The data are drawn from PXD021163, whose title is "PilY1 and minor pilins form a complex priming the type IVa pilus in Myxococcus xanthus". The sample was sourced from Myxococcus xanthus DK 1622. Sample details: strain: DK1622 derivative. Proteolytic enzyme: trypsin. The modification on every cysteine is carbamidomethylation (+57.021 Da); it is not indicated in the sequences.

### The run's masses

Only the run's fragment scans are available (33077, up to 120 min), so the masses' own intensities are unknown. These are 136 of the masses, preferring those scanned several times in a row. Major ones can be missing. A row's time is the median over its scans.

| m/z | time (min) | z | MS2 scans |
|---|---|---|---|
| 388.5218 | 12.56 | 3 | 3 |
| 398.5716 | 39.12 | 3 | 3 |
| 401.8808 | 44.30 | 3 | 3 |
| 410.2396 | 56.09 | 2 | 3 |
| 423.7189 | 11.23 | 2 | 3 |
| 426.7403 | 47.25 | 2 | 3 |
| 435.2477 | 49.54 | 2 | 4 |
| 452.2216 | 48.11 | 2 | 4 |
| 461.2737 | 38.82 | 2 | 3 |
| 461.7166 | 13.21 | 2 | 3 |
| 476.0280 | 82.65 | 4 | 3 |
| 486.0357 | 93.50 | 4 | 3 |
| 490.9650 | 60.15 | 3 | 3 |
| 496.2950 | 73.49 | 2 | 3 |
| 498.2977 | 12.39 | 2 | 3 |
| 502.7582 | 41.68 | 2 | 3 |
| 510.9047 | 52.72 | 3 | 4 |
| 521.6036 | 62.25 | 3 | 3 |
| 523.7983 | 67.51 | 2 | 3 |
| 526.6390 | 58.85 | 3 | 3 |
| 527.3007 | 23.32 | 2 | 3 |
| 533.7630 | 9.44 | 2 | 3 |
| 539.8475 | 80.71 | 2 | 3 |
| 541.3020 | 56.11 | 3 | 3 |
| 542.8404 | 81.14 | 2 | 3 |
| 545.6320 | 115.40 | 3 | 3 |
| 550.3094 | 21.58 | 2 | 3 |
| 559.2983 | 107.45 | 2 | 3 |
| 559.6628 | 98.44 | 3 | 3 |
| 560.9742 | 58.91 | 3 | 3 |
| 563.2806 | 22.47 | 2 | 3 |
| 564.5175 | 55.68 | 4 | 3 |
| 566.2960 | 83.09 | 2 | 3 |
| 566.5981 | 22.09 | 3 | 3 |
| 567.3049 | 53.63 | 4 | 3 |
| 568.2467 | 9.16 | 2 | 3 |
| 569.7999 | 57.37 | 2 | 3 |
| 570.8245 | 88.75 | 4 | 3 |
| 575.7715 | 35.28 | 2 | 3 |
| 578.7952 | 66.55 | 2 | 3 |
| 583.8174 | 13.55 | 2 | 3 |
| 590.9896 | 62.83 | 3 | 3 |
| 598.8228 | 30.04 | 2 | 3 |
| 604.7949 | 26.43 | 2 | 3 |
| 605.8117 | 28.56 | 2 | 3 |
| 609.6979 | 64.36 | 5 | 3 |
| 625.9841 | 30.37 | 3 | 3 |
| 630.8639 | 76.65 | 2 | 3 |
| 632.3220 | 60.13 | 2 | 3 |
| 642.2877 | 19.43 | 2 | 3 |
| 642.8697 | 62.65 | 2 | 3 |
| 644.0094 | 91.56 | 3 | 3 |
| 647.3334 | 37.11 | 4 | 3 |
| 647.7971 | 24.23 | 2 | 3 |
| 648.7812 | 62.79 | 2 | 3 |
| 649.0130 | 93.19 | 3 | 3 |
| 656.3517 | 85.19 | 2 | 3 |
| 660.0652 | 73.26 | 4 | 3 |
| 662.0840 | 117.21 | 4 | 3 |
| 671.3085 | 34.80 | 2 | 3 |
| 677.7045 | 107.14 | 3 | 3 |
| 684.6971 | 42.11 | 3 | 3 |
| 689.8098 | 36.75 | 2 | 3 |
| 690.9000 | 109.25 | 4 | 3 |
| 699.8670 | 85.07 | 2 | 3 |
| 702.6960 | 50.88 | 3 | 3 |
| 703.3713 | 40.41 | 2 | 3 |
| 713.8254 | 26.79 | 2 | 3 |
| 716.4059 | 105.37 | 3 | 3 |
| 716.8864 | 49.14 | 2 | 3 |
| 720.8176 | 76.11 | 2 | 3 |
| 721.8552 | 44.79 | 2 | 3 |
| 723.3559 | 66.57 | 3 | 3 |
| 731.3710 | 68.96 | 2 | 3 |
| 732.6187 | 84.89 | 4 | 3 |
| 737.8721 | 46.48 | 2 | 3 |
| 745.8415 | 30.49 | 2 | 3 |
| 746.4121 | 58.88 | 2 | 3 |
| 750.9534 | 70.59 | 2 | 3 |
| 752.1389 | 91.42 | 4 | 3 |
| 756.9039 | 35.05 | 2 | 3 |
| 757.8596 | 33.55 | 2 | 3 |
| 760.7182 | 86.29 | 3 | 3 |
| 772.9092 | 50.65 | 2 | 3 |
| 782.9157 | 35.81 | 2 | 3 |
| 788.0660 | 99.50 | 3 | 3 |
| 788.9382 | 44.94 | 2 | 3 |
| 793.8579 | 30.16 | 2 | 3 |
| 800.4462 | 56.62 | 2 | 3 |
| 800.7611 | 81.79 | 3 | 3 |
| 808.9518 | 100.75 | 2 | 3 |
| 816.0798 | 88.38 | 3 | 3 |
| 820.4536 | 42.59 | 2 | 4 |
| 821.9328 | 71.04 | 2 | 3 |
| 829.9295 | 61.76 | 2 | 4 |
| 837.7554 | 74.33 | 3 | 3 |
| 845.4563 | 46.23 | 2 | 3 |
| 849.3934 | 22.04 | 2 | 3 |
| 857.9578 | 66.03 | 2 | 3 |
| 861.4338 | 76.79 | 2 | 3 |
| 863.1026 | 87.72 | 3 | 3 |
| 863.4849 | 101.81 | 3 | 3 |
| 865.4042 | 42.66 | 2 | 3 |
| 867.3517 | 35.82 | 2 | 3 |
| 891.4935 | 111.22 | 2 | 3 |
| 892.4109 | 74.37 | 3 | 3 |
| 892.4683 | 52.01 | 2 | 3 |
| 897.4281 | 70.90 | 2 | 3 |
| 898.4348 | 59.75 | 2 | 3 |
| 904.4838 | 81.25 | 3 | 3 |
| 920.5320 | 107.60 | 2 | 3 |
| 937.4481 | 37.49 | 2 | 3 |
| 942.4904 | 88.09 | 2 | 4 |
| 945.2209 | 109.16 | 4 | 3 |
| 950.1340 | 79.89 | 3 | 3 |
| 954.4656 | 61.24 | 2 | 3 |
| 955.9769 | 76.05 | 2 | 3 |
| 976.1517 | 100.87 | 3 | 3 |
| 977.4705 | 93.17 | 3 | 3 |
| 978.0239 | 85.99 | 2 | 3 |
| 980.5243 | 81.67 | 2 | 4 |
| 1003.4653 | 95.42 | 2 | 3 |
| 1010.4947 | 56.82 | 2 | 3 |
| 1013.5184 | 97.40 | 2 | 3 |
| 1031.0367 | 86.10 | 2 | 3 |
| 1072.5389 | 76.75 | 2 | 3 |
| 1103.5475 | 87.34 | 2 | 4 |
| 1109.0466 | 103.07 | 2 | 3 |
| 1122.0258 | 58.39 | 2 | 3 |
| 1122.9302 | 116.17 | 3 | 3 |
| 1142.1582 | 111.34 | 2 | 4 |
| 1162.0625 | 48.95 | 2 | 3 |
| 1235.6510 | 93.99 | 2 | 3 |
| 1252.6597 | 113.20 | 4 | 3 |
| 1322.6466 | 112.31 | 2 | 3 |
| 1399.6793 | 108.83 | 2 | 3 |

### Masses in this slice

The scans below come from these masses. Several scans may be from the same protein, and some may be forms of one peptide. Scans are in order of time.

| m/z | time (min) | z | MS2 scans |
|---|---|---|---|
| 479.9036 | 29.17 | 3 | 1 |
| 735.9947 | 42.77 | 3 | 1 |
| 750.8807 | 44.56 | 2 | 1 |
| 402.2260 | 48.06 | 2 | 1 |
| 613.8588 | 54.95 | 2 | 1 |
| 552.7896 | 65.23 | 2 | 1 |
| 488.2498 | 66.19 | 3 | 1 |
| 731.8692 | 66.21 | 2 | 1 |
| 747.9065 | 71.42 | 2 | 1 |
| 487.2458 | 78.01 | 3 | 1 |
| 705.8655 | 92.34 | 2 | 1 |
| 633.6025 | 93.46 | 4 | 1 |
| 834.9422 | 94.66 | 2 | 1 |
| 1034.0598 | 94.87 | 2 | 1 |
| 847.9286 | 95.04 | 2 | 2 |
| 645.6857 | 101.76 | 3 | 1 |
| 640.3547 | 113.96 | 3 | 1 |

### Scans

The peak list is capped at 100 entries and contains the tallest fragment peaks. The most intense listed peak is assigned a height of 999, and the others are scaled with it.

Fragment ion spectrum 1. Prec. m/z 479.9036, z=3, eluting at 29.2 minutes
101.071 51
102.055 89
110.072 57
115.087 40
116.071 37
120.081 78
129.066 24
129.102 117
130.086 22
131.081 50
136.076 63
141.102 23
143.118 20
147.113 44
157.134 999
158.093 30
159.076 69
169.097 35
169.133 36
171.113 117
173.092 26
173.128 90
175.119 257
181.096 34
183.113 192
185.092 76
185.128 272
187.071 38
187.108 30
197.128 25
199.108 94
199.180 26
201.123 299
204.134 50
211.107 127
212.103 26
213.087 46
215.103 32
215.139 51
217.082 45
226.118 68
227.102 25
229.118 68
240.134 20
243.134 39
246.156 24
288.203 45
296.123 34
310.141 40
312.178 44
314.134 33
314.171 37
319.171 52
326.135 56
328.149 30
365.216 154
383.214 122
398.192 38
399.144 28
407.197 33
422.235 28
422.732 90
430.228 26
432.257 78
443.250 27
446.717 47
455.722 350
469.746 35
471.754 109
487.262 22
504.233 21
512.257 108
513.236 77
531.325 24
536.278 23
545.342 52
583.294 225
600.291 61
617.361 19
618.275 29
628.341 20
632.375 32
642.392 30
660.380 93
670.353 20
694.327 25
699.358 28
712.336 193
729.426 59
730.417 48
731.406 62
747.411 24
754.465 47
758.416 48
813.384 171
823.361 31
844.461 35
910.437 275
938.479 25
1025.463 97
Best match: AIEVDPTEAEAHR
Estimated confidence: near certain
Peak assignments: [(102.055, "immonium E"), (110.072, "immonium H"), (157.134, "a2"), (158.093, "y1-NH3"), (171.113, "internal PT-CO"), (175.119, "y1"), (181.096, "internal PT-H2O"), (185.092, "internal DP-CO"), (185.128, "b2"), (187.108, "internal VD-CO"), (199.108, "internal PT"), (201.123, "internal EV-CO"), (211.107, "internal EV-H2O"), (213.087, "internal DP"), (215.103, "internal VD"), (215.139, "internal IE-CO"), (229.118, "internal EV"), (243.134, "internal IE"), (296.123, "internal DPT-H2O"), (310.141, "internal PTE-H2O"), (312.178, "y2"), (314.134, "internal DPT"), (314.171, "b3"), (328.149, "internal PTE"), (383.214, "y3"), (398.192, "y7-H2O(2+)"), (407.197, "y7(2+)"), (446.717, "y8-H2O(2+)"), (455.722, "y8(2+)"), (504.233, "y9-H2O(2+)"), (512.257, "y4"), (513.236, "y9(2+)"), (583.294, "y5"), (694.327, "y6-H2O"), (712.336, "y6"), (813.384, "y7"), (910.437, "y8"), (1025.463, "y9")]

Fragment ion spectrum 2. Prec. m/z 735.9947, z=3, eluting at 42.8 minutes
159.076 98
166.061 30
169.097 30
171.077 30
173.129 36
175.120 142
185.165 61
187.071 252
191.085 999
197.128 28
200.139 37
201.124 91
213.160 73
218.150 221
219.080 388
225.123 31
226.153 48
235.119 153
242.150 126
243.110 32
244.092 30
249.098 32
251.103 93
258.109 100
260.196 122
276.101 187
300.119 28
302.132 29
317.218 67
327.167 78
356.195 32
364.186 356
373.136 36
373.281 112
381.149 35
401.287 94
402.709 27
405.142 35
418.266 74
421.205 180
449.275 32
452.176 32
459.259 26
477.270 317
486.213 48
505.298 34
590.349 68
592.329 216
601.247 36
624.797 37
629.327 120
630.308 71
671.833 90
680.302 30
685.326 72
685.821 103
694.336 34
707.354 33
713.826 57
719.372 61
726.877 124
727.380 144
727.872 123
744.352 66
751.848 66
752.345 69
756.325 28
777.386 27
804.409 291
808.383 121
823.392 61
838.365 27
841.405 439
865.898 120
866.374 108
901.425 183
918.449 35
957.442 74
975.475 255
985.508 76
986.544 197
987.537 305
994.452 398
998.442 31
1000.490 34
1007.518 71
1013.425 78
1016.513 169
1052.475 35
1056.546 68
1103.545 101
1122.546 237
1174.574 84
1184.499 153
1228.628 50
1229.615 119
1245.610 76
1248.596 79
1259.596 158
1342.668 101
Best match: SMGEADLDQHFGNPDSSTVAK
Estimated confidence: near certain
Peak assignments: [(159.076, "internal GE-CO"), (187.071, "internal GE"), (191.085, "a2"), (200.139, "y2-H2O"), (201.124, "y2-NH3"), (218.150, "y2"), (219.080, "b2"), (244.092, "internal DQ"), (258.109, "internal GEA"), (276.101, "b3"), (300.119, "internal PDS"), (317.218, "y3"), (373.136, "internal GEAD"), (381.149, "internal DQH"), (402.709, "y8(2+)"), (405.142, "b4"), (418.266, "y4"), (505.298, "y5"), (592.329, "y6"), (630.308, "y12(2+)"), (685.326, "y13-H2O(2+)"), (685.821, "y13-NH3(2+)"), (694.336, "y13(2+)"), (707.354, "y7"), (751.848, "y14(2+)"), (752.345, "y14(2+) 13C"), (804.409, "y8"), (808.383, "y15(2+)"), (865.898, "y16(2+)"), (901.425, "y17(2+)"), (918.449, "y9"), (975.475, "y10"), (994.452, "y19(2+)"), (1122.546, "y11"), (1259.596, "y12")]

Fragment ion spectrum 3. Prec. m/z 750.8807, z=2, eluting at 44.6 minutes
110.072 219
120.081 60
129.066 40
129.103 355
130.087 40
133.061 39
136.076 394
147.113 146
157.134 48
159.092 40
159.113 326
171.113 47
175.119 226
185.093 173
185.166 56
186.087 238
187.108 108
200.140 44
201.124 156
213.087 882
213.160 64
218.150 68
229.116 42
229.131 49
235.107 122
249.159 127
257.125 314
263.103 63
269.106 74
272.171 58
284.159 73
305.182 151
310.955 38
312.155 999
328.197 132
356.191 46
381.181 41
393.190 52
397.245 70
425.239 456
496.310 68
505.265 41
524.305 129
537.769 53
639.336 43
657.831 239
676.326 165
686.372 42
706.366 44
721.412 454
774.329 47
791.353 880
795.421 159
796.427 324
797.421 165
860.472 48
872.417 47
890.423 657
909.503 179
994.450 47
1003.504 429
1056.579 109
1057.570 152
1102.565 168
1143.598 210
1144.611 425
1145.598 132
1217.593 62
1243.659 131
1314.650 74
Best match: SVPDVLVDGNAETGK
Estimated confidence: near certain
Peak assignments: [(129.103, "y1-H2O"), (130.087, "y1-NH3"), (147.113, "y1"), (159.113, "a2"), (187.108, "b2"), (284.159, "b3"), (305.182, "y3"), (312.155, "internal VPD"), (381.181, "b4-H2O"), (425.239, "internal PDVL"), (505.265, "y5"), (524.305, "internal PDVLV"), (639.336, "internal PDVLVD"), (657.831, "y13(2+)"), (676.326, "y7"), (774.329, "y8-NH3"), (791.353, "y8"), (872.417, "y9-H2O"), (890.423, "y9"), (1003.504, "y10"), (1102.565, "y11"), (1217.593, "y12"), (1314.650, "y13")]

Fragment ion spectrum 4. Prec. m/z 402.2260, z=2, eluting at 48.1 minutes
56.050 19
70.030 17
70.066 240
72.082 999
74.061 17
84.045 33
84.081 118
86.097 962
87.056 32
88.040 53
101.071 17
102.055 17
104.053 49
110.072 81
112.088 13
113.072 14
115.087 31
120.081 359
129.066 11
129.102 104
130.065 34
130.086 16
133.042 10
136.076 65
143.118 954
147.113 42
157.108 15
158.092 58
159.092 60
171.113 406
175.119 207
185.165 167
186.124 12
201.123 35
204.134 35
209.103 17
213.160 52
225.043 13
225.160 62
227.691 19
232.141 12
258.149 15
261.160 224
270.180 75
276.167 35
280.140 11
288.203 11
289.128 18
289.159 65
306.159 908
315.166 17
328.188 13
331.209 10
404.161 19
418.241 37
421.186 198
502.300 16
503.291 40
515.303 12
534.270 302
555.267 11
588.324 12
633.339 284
Best match: GLVLDMR
Estimated confidence: near certain
Peak assignments: [(72.082, "immonium V"), (86.097, "immonium L/I"), (88.040, "immonium D"), (104.053, "immonium M"), (112.088, "immonium R-NH3"), (143.118, "a2"), (157.108, "y1-H2O"), (158.092, "y1-NH3"), (171.113, "b2"), (175.119, "y1"), (185.165, "internal LV-CO"), (213.160, "internal LV"), (270.180, "b3"), (306.159, "y2"), (328.188, "internal VLD"), (404.161, "y3-NH3"), (421.186, "y3"), (534.270, "y4"), (633.339, "y5")]

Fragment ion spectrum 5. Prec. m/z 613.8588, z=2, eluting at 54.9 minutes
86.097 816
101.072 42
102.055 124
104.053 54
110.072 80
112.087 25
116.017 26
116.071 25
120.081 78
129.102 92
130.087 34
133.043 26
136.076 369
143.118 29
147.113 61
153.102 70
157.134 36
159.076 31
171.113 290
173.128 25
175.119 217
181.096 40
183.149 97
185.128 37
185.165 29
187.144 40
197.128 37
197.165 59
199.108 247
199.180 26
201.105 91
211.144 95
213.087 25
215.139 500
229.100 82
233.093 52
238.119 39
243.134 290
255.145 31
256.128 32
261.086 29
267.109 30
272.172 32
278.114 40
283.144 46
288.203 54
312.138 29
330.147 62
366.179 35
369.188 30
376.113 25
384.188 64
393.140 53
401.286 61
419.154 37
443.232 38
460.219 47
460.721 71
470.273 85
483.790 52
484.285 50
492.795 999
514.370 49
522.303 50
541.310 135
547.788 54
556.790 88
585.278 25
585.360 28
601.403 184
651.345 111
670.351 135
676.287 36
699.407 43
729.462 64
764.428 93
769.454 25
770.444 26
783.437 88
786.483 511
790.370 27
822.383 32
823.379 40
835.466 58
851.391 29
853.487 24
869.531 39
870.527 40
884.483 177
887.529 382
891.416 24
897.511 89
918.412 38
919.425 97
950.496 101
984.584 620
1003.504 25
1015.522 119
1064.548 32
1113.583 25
Best match: LEPTGQSLLLR
Estimated confidence: near certain
Peak assignments: [(86.097, "immonium L/I"), (101.072, "immonium Q"), (102.055, "immonium E"), (112.087, "immonium R-NH3"), (159.076, "internal TG"), (171.113, "internal PT-CO"), (175.119, "y1"), (181.096, "internal PT-H2O"), (199.108, "internal PT"), (215.139, "a2"), (238.119, "internal PTG-H2O"), (243.134, "b2"), (256.128, "internal PTG"), (288.203, "y2"), (384.188, "internal PTGQ"), (401.286, "y3"), (483.790, "y9-H2O(2+)"), (484.285, "y9-NH3(2+)"), (492.795, "y9(2+)"), (514.370, "y4"), (601.403, "y5"), (729.462, "y6"), (769.454, "y7-NH3"), (786.483, "y7"), (887.529, "y8"), (984.584, "y9")]
Apparently also in the isolation window: YNDAIEALYR [z=2] - b2 278.114, b3 393.140, y4 522.303, y5 651.345, y6 764.428, y7 835.466, y8 950.496

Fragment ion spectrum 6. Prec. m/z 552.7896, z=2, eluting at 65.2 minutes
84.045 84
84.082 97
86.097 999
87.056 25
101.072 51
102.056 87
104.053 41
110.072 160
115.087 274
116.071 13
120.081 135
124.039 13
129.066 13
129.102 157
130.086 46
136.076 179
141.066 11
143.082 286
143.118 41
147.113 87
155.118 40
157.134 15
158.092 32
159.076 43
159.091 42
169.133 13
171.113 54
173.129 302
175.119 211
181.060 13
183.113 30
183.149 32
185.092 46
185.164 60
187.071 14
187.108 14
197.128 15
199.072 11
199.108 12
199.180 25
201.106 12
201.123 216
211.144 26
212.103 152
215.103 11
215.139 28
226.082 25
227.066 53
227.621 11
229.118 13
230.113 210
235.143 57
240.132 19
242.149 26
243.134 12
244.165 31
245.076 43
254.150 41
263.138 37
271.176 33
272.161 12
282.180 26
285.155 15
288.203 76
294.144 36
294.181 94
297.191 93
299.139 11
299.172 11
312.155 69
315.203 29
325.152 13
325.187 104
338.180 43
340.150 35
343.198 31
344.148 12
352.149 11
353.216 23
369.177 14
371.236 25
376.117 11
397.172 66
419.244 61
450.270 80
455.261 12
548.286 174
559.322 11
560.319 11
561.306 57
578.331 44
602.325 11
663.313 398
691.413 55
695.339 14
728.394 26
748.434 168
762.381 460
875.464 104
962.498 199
Best match: AASLVDEMLR
Estimated confidence: near certain
Peak assignments: [(84.045, "immonium E-H2O"), (86.097, "immonium L/I"), (102.056, "immonium E"), (104.053, "immonium M"), (115.087, "a2"), (141.066, "internal AS-H2O"), (143.082, "b2"), (158.092, "y1-NH3"), (159.076, "internal AS"), (173.129, "internal SL-CO"), (175.119, "y1"), (183.113, "internal SL-H2O"), (187.108, "internal VD-CO"), (201.123, "internal SL"), (212.103, "b3-H2O"), (215.103, "internal VD"), (227.066, "internal DE-H2O"), (230.113, "b3"), (245.076, "internal DE"), (254.150, "internal ASL-H2O"), (271.176, "y2-NH3"), (272.161, "internal ASL"), (288.203, "y2"), (315.203, "a4"), (325.187, "b4-H2O"), (343.198, "b4"), (344.148, "internal VDE"), (376.117, "internal DEM"), (419.244, "y3"), (548.286, "y4"), (663.313, "y5"), (762.381, "y6"), (875.464, "y7"), (962.498, "y8")]

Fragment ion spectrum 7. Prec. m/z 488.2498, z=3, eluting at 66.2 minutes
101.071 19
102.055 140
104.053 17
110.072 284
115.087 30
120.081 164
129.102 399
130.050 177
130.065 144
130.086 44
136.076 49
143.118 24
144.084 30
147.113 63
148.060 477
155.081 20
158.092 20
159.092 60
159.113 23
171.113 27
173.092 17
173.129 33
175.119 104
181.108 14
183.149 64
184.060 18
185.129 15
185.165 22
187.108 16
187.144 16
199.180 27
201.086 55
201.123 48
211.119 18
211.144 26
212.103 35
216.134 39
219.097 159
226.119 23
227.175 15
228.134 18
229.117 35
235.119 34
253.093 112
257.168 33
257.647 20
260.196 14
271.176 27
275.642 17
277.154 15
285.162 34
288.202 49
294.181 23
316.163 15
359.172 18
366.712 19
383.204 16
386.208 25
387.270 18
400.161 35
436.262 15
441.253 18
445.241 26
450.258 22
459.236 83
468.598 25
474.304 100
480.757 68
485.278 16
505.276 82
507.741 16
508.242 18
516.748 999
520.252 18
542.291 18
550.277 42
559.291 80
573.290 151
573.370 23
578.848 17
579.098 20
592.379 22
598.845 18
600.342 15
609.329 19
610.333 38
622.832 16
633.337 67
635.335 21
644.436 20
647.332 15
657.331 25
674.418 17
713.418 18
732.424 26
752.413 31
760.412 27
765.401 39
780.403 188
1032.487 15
Best match: RYEALFHDLVAE
Estimated confidence: near certain
Peak assignments: [(102.055, "immonium E"), (110.072, "immonium H"), (120.081, "immonium F"), (130.050, "y1-H2O"), (136.076, "immonium Y"), (143.118, "internal VA-CO"), (148.060, "y1"), (171.113, "internal VA"), (185.129, "internal AL"), (201.086, "y2-H2O"), (201.123, "internal DL-CO"), (219.097, "y2"), (229.117, "internal DL"), (253.093, "internal HD"), (400.161, "internal FHD"), (459.236, "b7(2+)"), (507.741, "b8-H2O(2+)"), (508.242, "b8-H2O(2+) 13C"), (516.748, "b8(2+)"), (520.252, "b4"), (573.290, "b9(2+)"), (633.337, "b5"), (752.413, "a6"), (780.403, "b6"), (1032.487, "b8")]

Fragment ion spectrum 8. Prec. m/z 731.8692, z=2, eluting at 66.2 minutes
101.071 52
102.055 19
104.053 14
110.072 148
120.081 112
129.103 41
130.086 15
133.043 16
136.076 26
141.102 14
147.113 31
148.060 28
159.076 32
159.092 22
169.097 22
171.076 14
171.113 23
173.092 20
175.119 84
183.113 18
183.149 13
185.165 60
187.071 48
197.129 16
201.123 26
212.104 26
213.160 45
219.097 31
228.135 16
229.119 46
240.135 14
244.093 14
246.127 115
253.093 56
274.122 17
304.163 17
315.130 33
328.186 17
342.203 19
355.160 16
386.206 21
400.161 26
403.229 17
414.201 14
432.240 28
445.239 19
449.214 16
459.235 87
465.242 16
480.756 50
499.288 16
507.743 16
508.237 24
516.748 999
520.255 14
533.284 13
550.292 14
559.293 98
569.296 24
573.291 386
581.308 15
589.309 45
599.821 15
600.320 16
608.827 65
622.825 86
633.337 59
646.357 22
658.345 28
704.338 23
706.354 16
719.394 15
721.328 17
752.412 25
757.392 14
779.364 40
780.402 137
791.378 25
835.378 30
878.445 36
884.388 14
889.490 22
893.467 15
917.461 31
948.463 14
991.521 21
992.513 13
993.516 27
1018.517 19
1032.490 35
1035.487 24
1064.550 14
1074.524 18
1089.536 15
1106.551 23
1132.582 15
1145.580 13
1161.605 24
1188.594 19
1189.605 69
The same neutral mass as scan 7, in a different charge state and at about the same time. Shared peaks include that scan's b5, b6, b7(2+), b8, b8(2+), b9(2+), y1 and y2.
Best match: RYEALFHDLVAE
Estimated confidence: near certain
Peak assignments: [(102.055, "immonium E"), (110.072, "immonium H"), (120.081, "immonium F"), (136.076, "immonium Y"), (148.060, "y1"), (171.113, "internal VA"), (185.165, "internal LV-CO"), (201.123, "internal DL-CO"), (213.160, "internal LV"), (219.097, "y2"), (229.119, "internal DL"), (253.093, "internal HD"), (328.186, "internal DLV"), (400.161, "internal FHD"), (449.214, "b3"), (459.235, "b7(2+)"), (465.242, "internal HDLV"), (507.743, "b8-H2O(2+)"), (508.237, "b8-NH3(2+)"), (516.748, "b8(2+)"), (520.255, "b4"), (573.291, "b9(2+)"), (622.825, "b10(2+)"), (633.337, "b5"), (658.345, "b11(2+)"), (752.412, "a6"), (780.402, "b6"), (917.461, "b7"), (1032.490, "b8"), (1145.580, "b9")]

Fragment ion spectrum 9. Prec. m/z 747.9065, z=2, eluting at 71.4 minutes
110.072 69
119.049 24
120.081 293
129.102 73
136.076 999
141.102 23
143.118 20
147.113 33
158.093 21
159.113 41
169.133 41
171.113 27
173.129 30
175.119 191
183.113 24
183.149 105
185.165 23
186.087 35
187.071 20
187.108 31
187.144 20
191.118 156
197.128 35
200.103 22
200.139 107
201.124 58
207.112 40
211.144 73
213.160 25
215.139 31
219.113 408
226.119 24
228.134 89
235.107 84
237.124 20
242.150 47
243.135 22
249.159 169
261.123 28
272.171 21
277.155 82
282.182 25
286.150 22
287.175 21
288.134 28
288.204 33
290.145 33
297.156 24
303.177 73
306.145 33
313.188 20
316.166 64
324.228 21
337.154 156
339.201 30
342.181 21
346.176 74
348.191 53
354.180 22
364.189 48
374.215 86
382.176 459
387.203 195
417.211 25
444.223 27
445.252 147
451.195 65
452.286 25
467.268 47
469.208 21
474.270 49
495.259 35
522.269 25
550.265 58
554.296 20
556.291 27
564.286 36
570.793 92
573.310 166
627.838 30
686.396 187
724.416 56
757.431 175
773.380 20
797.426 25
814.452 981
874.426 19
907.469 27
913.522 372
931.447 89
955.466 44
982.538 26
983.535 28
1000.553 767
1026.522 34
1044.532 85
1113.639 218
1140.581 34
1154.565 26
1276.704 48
Best match: FAYLSVGALQAAQR
Estimated confidence: near certain
Peak assignments: [(120.081, "immonium F"), (136.076, "immonium Y"), (158.093, "y1-NH3"), (159.113, "internal SV-CO"), (173.129, "internal LS-CO"), (175.119, "y1"), (183.113, "internal LS-H2O"), (187.108, "internal SV"), (191.118, "a2"), (200.103, "internal QA"), (201.124, "internal LS"), (207.112, "internal AY-CO"), (219.113, "b2"), (228.134, "internal VGA"), (235.107, "internal AY"), (242.150, "internal LQ"), (249.159, "internal YL-CO"), (277.155, "internal YL"), (286.150, "y2-NH3"), (303.177, "y2"), (313.188, "internal ALQ"), (346.176, "internal YLS-H2O"), (348.191, "internal AYL"), (354.180, "a3"), (364.189, "internal YLS"), (374.215, "y3"), (382.176, "b3"), (445.252, "y4"), (467.268, "a4"), (495.259, "b4"), (564.286, "b5-H2O"), (573.310, "y5"), (686.396, "y6"), (757.431, "y7"), (797.426, "y8-NH3"), (814.452, "y8"), (913.522, "y9"), (982.538, "y10-H2O"), (983.535, "y10-NH3"), (1000.553, "y10"), (1113.639, "y11"), (1276.704, "y12")]

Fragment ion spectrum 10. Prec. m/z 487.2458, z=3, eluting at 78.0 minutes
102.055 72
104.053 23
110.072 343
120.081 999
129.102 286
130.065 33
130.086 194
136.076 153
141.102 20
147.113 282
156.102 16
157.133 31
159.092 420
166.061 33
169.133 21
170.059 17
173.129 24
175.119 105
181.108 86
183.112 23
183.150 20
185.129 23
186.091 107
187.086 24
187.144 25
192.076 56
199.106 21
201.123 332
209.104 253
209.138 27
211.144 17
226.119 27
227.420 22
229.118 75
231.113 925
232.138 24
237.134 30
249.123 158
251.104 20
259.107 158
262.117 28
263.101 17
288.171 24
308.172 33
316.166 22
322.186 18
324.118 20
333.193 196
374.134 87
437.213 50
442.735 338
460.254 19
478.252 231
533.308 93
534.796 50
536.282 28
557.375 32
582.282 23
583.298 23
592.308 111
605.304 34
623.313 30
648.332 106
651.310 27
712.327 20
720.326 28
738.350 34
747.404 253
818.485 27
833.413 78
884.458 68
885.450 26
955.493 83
Best match: EFDIAHVDSLWK
Estimated confidence: near certain
Peak assignments: [(102.055, "a1"), (110.072, "immonium H"), (120.081, "immonium F"), (129.102, "y1-H2O"), (130.086, "y1-NH3"), (147.113, "y1"), (157.133, "internal IA-CO"), (159.092, "immonium W"), (173.129, "internal SL-CO"), (181.108, "internal AH-CO"), (183.112, "internal SL-H2O"), (185.129, "internal IA"), (201.123, "internal SL"), (209.104, "internal AH"), (209.138, "internal HV-CO"), (229.118, "internal DI"), (237.134, "internal HV"), (249.123, "a2"), (259.107, "b2-H2O"), (263.101, "internal FD"), (308.172, "internal AHV"), (316.166, "y2-NH3"), (322.186, "internal IAH"), (333.193, "y2"), (374.134, "b3-H2O"), (437.213, "internal DIAH"), (442.735, "y7(2+)"), (478.252, "y8(2+)"), (533.308, "y4"), (534.796, "y9(2+)"), (583.298, "y10-H2O(2+)"), (592.308, "y10(2+)"), (648.332, "y5"), (747.404, "y6"), (884.458, "y7"), (955.493, "y8")]

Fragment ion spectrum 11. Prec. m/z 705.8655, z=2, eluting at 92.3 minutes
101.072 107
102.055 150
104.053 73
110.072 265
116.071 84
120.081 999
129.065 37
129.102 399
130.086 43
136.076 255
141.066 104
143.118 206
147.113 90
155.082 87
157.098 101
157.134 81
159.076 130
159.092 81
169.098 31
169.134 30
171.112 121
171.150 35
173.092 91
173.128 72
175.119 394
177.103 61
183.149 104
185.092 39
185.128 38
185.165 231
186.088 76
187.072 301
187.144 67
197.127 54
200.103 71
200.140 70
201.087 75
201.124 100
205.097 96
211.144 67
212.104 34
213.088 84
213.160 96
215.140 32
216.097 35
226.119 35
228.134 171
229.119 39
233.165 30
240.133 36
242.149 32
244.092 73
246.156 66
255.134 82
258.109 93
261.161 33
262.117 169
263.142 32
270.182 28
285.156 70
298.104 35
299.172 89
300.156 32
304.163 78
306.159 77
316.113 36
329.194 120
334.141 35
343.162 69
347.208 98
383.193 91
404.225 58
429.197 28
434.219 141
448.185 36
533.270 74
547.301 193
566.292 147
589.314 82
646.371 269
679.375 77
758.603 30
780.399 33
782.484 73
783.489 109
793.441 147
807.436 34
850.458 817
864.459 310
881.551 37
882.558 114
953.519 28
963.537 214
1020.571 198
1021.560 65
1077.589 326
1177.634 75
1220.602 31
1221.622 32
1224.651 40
Best match: GEFGGLGFVIQMR
Estimated confidence: near certain
Peak assignments: [(101.072, "immonium Q"), (102.055, "immonium E"), (104.053, "immonium M"), (120.081, "immonium F"), (159.076, "a2"), (175.119, "y1"), (187.072, "b2"), (228.134, "internal GGL"), (262.117, "internal FGG"), (285.156, "internal GGLG"), (306.159, "y2"), (334.141, "b3"), (434.219, "y3"), (448.185, "b5"), (547.301, "y4"), (646.371, "y5"), (793.441, "y6"), (850.458, "y7"), (963.537, "y8"), (1020.571, "y9"), (1077.589, "y10"), (1224.651, "y11")]

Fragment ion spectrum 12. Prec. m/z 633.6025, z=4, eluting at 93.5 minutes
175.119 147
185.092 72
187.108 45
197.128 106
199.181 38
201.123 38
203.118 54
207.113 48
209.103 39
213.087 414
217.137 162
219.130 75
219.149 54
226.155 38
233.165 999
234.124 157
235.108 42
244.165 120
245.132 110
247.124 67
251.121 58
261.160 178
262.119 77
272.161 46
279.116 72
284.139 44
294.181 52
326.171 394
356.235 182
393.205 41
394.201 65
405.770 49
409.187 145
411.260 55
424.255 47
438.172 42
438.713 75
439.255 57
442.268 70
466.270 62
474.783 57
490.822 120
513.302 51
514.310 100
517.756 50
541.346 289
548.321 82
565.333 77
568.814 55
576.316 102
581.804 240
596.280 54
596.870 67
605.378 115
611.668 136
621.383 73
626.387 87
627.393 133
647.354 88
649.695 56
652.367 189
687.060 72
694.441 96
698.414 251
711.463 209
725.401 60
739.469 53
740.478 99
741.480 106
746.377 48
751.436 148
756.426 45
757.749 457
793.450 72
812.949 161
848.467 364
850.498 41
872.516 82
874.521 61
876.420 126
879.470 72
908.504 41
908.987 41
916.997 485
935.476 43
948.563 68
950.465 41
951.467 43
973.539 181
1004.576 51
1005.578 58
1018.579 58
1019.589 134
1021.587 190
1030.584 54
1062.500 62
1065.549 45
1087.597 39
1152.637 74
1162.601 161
Best match: FIPDIIHANDWQTGLVPVALRR
Estimated confidence: near certain
Peak assignments: [(175.119, "y1"), (185.092, "internal PD-CO"), (197.128, "internal VP"), (209.103, "internal HA"), (213.087, "internal PD"), (233.165, "a2"), (261.160, "b2"), (272.161, "internal TGL"), (326.171, "internal IPD"), (356.235, "y6(2+)"), (405.770, "y7(2+)"), (438.172, "internal HAND"), (439.255, "internal IPDI"), (490.822, "y9(2+)"), (541.346, "y10(2+)"), (576.316, "internal PDIIH"), (605.378, "y11(2+)"), (611.668, "y16(3+)"), (647.354, "internal PDIIHA"), (687.060, "y18(3+)"), (694.441, "y6-NH3"), (698.414, "y12(2+)"), (711.463, "y6"), (725.401, "y19(3+)"), (757.749, "y20(3+)"), (812.949, "y14(2+)"), (848.467, "y15(2+)"), (916.997, "y16(2+)"), (973.539, "y17(2+)"), (1087.597, "y19(2+)")]

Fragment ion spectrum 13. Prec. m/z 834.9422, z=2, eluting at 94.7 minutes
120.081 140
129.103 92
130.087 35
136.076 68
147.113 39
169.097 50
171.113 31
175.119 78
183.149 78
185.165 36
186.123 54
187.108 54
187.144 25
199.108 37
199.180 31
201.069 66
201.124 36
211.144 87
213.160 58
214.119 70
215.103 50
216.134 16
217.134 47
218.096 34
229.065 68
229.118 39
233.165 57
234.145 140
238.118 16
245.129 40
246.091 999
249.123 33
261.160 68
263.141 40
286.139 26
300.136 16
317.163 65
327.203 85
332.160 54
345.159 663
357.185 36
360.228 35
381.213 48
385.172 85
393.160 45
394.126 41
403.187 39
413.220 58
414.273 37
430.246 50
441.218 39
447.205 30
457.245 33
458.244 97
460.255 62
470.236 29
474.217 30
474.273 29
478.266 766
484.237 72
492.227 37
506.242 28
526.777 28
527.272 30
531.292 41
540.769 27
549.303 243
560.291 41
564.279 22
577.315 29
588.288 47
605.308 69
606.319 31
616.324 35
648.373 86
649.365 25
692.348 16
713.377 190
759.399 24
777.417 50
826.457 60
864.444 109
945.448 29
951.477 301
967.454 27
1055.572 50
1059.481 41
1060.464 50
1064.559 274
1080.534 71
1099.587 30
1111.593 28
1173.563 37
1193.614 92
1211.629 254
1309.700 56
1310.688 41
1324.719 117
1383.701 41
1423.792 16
Best match: MNVLFISSEVAPFSK
Estimated confidence: very likely
Peak assignments: [(120.081, "immonium F"), (129.103, "y1-H2O"), (130.087, "y1-NH3"), (147.113, "y1"), (169.097, "internal AP"), (171.113, "internal VA"), (185.165, "internal VL-CO"), (186.123, "internal NV-CO"), (201.124, "internal IS"), (213.160, "internal VL"), (214.119, "internal NV"), (216.134, "y2-H2O"), (217.134, "internal PF-CO"), (218.096, "a2"), (229.065, "b2-NH3"), (229.118, "internal EV"), (233.165, "internal LF-CO"), (234.145, "y2"), (245.129, "internal PF"), (246.091, "b2"), (261.160, "internal LF"), (317.163, "a3"), (327.203, "internal NVL"), (332.160, "internal PFS"), (345.159, "b3"), (360.228, "internal VLF"), (381.213, "y3"), (430.246, "a4"), (441.218, "b4-NH3"), (458.244, "b4"), (460.255, "y4-H2O"), (474.273, "internal NVLF"), (478.266, "y4"), (531.292, "y5-H2O"), (549.303, "y5"), (577.315, "a5"), (588.288, "b5-NH3"), (605.308, "b5"), (606.319, "y11(2+)"), (648.373, "y6"), (759.399, "y7-H2O"), (777.417, "y7"), (864.444, "y8"), (951.477, "y9"), (1064.559, "y10"), (1193.614, "y11-H2O"), (1211.629, "y11"), (1324.719, "y12"), (1423.792, "y13")]

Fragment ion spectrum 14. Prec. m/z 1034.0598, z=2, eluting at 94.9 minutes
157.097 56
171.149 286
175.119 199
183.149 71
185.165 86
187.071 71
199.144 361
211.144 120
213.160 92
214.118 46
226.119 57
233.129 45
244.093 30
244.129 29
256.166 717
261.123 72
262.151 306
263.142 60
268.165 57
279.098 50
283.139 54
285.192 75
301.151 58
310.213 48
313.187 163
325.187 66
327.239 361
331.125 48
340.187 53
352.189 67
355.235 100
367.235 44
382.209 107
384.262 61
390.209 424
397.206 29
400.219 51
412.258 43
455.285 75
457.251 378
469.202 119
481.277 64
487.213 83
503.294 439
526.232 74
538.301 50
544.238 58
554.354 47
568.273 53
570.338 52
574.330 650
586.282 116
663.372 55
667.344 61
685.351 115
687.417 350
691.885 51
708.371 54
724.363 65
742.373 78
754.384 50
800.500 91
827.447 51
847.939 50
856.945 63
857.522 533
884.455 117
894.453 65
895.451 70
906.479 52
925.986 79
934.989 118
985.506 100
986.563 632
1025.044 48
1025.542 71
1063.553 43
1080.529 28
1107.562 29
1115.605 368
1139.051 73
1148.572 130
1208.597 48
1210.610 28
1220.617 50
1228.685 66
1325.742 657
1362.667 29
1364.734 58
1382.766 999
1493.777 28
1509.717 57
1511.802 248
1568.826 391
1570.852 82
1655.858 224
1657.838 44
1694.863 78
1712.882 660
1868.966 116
Best match: VVGVGSGEGPLEEGLLALQSR
Estimated confidence: near certain
Peak assignments: [(157.097, "internal VG"), (171.149, "a2"), (175.119, "y1"), (183.149, "internal PL-CO"), (187.071, "internal GE"), (199.144, "b2"), (211.144, "internal PL"), (214.118, "internal GVG"), (226.119, "internal VGS-H2O"), (244.093, "internal GEG"), (244.129, "internal VGS"), (256.166, "b3"), (262.151, "y2"), (268.165, "internal GPL"), (301.151, "internal GVGS"), (313.187, "internal ALQ"), (327.239, "a4"), (331.125, "internal GSGE"), (340.187, "internal PLE"), (355.235, "b4"), (384.262, "a5"), (390.209, "y3"), (397.206, "internal EGPL"), (400.219, "internal ALQS"), (412.258, "b5"), (481.277, "b6-H2O"), (503.294, "y4"), (538.301, "b7-H2O"), (574.330, "y5"), (663.372, "y12(2+)"), (667.344, "b8-H2O"), (685.351, "b8"), (687.417, "y6"), (691.885, "y13(2+)"), (724.363, "b9-H2O"), (742.373, "b9"), (800.500, "y7"), (847.939, "y17-H2O(2+)"), (856.945, "y17(2+)"), (857.522, "y8"), (906.479, "y18(2+)"), (925.986, "y19-H2O(2+)"), (934.989, "y19(2+)"), (986.563, "y9"), (1025.044, "precursor-H2O(2+)"), (1025.542, "precursor-NH3(2+)"), (1115.605, "y10"), (1228.685, "y11"), (1325.742, "y12"), (1382.766, "y13"), (1493.777, "b16"), (1511.802, "y14"), (1568.826, "y15"), (1655.858, "y16"), (1694.863, "y17-H2O"), (1712.882, "y17"), (1868.966, "y19")]
Apparently also in the isolation window: VILEVGKPLVEDAQVFDVYTGEQIPQGR [z=3] - b2 213.160, b4 455.285, y4 457.251, b5 554.354, y5 570.338, y8 884.455, y9 985.506, y10 1148.572, y12 1362.667

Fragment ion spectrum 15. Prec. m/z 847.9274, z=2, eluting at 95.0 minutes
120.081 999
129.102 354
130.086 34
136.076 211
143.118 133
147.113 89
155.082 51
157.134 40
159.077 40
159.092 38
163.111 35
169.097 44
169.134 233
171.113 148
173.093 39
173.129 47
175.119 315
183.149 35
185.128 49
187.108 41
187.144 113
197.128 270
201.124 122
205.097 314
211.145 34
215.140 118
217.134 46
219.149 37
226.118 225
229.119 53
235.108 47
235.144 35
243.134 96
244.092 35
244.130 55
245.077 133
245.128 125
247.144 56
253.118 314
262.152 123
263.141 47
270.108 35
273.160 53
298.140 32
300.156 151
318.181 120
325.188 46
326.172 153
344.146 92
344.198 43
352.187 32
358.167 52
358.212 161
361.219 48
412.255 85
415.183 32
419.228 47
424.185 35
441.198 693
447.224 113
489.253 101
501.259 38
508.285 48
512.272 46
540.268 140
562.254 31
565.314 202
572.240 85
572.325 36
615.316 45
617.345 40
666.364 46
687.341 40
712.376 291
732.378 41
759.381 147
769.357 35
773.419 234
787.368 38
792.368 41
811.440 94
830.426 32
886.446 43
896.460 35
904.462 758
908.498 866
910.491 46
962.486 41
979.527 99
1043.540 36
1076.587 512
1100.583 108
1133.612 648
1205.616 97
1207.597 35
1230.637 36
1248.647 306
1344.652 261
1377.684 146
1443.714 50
Best match: FGLEDGPAPVFGFVSR
Estimated confidence: near certain
Peak assignments: [(120.081, "immonium F"), (143.118, "internal GL-CO"), (155.082, "internal GP"), (169.097, "internal PA"), (169.134, "internal PV-CO"), (171.113, "internal GL"), (175.119, "y1"), (187.108, "internal VS"), (197.128, "internal PV"), (205.097, "b2"), (215.140, "internal LE-CO"), (219.149, "internal VF-CO"), (226.118, "internal GPA"), (243.134, "internal LE"), (245.077, "internal ED"), (245.128, "y2-NH3"), (247.144, "internal VF"), (262.152, "y2"), (270.108, "internal DGP"), (300.156, "internal GLE"), (318.181, "b3"), (344.198, "y3-NH3"), (361.219, "y3"), (415.183, "internal GLED"), (419.228, "a4"), (447.224, "b4"), (508.285, "y4"), (562.254, "b5"), (565.314, "y5"), (712.376, "y6"), (769.357, "b8-H2O"), (787.368, "b8"), (811.440, "y7"), (908.498, "y8"), (979.527, "y9"), (1076.587, "y10"), (1133.612, "y11"), (1230.637, "y12-H2O"), (1248.647, "y12"), (1377.684, "y13")]

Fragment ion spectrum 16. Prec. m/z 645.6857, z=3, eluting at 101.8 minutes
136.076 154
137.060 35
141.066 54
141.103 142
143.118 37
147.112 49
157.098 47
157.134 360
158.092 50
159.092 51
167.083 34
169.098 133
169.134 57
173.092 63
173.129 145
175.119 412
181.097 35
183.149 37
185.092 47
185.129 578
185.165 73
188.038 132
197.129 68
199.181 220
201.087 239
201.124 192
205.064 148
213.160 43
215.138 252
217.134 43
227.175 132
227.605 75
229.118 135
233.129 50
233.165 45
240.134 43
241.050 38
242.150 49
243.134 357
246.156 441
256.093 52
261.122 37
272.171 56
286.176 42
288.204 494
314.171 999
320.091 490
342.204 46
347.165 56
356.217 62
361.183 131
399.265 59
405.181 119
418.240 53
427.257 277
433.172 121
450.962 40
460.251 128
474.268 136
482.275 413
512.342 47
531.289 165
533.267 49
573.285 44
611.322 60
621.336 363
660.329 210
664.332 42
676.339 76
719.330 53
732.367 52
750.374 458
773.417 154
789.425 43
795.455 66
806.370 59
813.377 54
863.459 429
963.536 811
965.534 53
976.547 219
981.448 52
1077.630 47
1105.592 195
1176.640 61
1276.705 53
Best match: GM[Oxidation]DLLLEALPAALHADIR
Estimated confidence: near certain
Peak assignments: [(141.066, "b2-CH4SO"), (158.092, "y1-NH3"), (175.119, "y1"), (205.064, "b2"), (240.134, "internal PAA"), (256.093, "b3-CH4SO"), (288.204, "y2"), (314.171, "internal LEA"), (320.091, "b3"), (342.204, "internal DLL"), (356.217, "internal LLE"), (405.181, "a4"), (427.257, "internal LLEA"), (433.172, "b4"), (474.268, "y4"), (482.275, "y9(2+)"), (611.322, "y5"), (795.455, "y7"), (963.536, "y9"), (1276.705, "y12")]

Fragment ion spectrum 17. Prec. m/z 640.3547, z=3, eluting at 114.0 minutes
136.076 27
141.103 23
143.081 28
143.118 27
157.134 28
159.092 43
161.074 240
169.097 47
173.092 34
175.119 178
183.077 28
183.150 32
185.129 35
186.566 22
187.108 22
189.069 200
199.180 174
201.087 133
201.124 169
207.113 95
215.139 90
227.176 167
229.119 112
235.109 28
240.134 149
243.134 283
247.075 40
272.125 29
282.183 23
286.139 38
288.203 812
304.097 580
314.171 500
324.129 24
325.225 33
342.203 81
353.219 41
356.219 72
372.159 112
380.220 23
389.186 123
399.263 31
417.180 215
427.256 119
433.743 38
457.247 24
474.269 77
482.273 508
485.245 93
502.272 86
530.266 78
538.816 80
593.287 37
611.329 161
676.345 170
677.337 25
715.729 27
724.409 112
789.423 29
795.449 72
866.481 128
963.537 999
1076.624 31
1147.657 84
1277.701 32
Relative to scan 16, this peptide measures about 15.99 Da lighter. The peaks in common include scan 16's y1, y2, y4, y5, y7, y9 and y9(2+). Moved by the same mass: that scan's b2 to 189.069, b3 to 304.097, b4 to 417.180.
Best match: GMDLLLEALPAALHADIR
Estimated confidence: near certain
Peak assignments: [(141.103, "internal PA-CO"), (143.081, "internal AA"), (157.134, "internal AL-CO"), (161.074, "a2"), (169.097, "internal PA"), (173.092, "internal EA-CO"), (175.119, "y1"), (183.077, "internal EA-H2O"), (185.129, "internal AL"), (189.069, "b2"), (199.180, "internal LL-CO"), (201.087, "internal EA"), (201.124, "internal DL-CO"), (215.139, "internal LE-CO"), (227.176, "internal LL"), (229.119, "internal DL"), (240.134, "internal PAA"), (243.134, "internal LE"), (247.075, "internal MD"), (282.183, "internal ALP"), (288.203, "y2"), (304.097, "b3"), (314.171, "internal LEA"), (324.129, "internal HAD"), (342.203, "internal DLL"), (353.219, "internal ALPA"), (356.219, "internal LLE"), (389.186, "a4"), (417.180, "b4"), (427.256, "internal LLEA"), (433.743, "y8(2+)"), (457.247, "y4-NH3"), (474.269, "y4"), (482.273, "y9(2+)"), (502.272, "a5"), (530.266, "b5"), (538.816, "y10(2+)"), (611.329, "y5"), (724.409, "y6"), (795.449, "y7"), (866.481, "y8"), (963.537, "y9"), (1076.624, "y10"), (1147.657, "y11")]

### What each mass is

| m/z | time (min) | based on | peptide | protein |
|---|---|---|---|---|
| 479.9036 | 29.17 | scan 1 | AIEVDPTEAEAHR | Tetratricopeptide repeat protein (Q1D7F6) |
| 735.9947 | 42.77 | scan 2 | SMGEADLDQHFGNPDSSTVAK | Carboxyl-terminal protease family protein (Q1D078) |
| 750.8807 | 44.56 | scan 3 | SVPDVLVDGNAETGK | Carboxyl-terminal protease family protein (Q1D078) |
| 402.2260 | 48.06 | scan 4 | GLVLDMR | Carboxyl-terminal protease family protein (Q1D078) |
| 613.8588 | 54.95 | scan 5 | LEPTGQSLLLR | glgA |
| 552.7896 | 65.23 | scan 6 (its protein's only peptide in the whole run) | AASLVDEMLR | Uncharacterized protein (Q1DBA9) (rests on one peptide) |
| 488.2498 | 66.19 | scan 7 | RYEALFHDLVAE | glgA |
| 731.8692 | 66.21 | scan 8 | RYEALFHDLVAE | glgA |
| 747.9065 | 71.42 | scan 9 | FAYLSVGALQAAQR | glgA |
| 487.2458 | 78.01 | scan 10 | EFDIAHVDSLWK | Carboxyl-terminal protease family protein (Q1D078) |
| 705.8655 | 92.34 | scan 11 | GEFGGLGFVIQMR | Carboxyl-terminal protease family protein (Q1D078) |
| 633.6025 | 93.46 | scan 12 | FIPDIIHANDWQTGLVPVALRR | glgA |
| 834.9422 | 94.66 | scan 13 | MNVLFISSEVAPFSK | glgA |
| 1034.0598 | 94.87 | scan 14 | VVGVGSGEGPLEEGLLALQSR | glgA |
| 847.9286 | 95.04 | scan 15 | FGLEDGPAPVFGFVSR | glgA |
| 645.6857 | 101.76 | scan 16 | GM[Oxidation]DLLLEALPAALHADIR | glgA |
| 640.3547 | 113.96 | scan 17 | GMDLLLEALPAALHADIR | glgA |

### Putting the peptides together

- Scans 2, 3, 4, 10 and 11: 5 peptides of Carboxyl-terminal protease family protein (MXAN_5808, Q1D078). These scans cover residues 100-114, 125-136, 194-206, 331-337 and 481-501 of its 1072 residues.
- Scans 5, 7, 8, 9, 12, 13, 14, 15, 16 and 17: 8 peptides of Glycogen synthase (glgA, Q1DCS0). These scans cover residues 1-15, 53-63, 114-127, 130-151, 290-305, 311-349 and 466-477 of its 477 residues.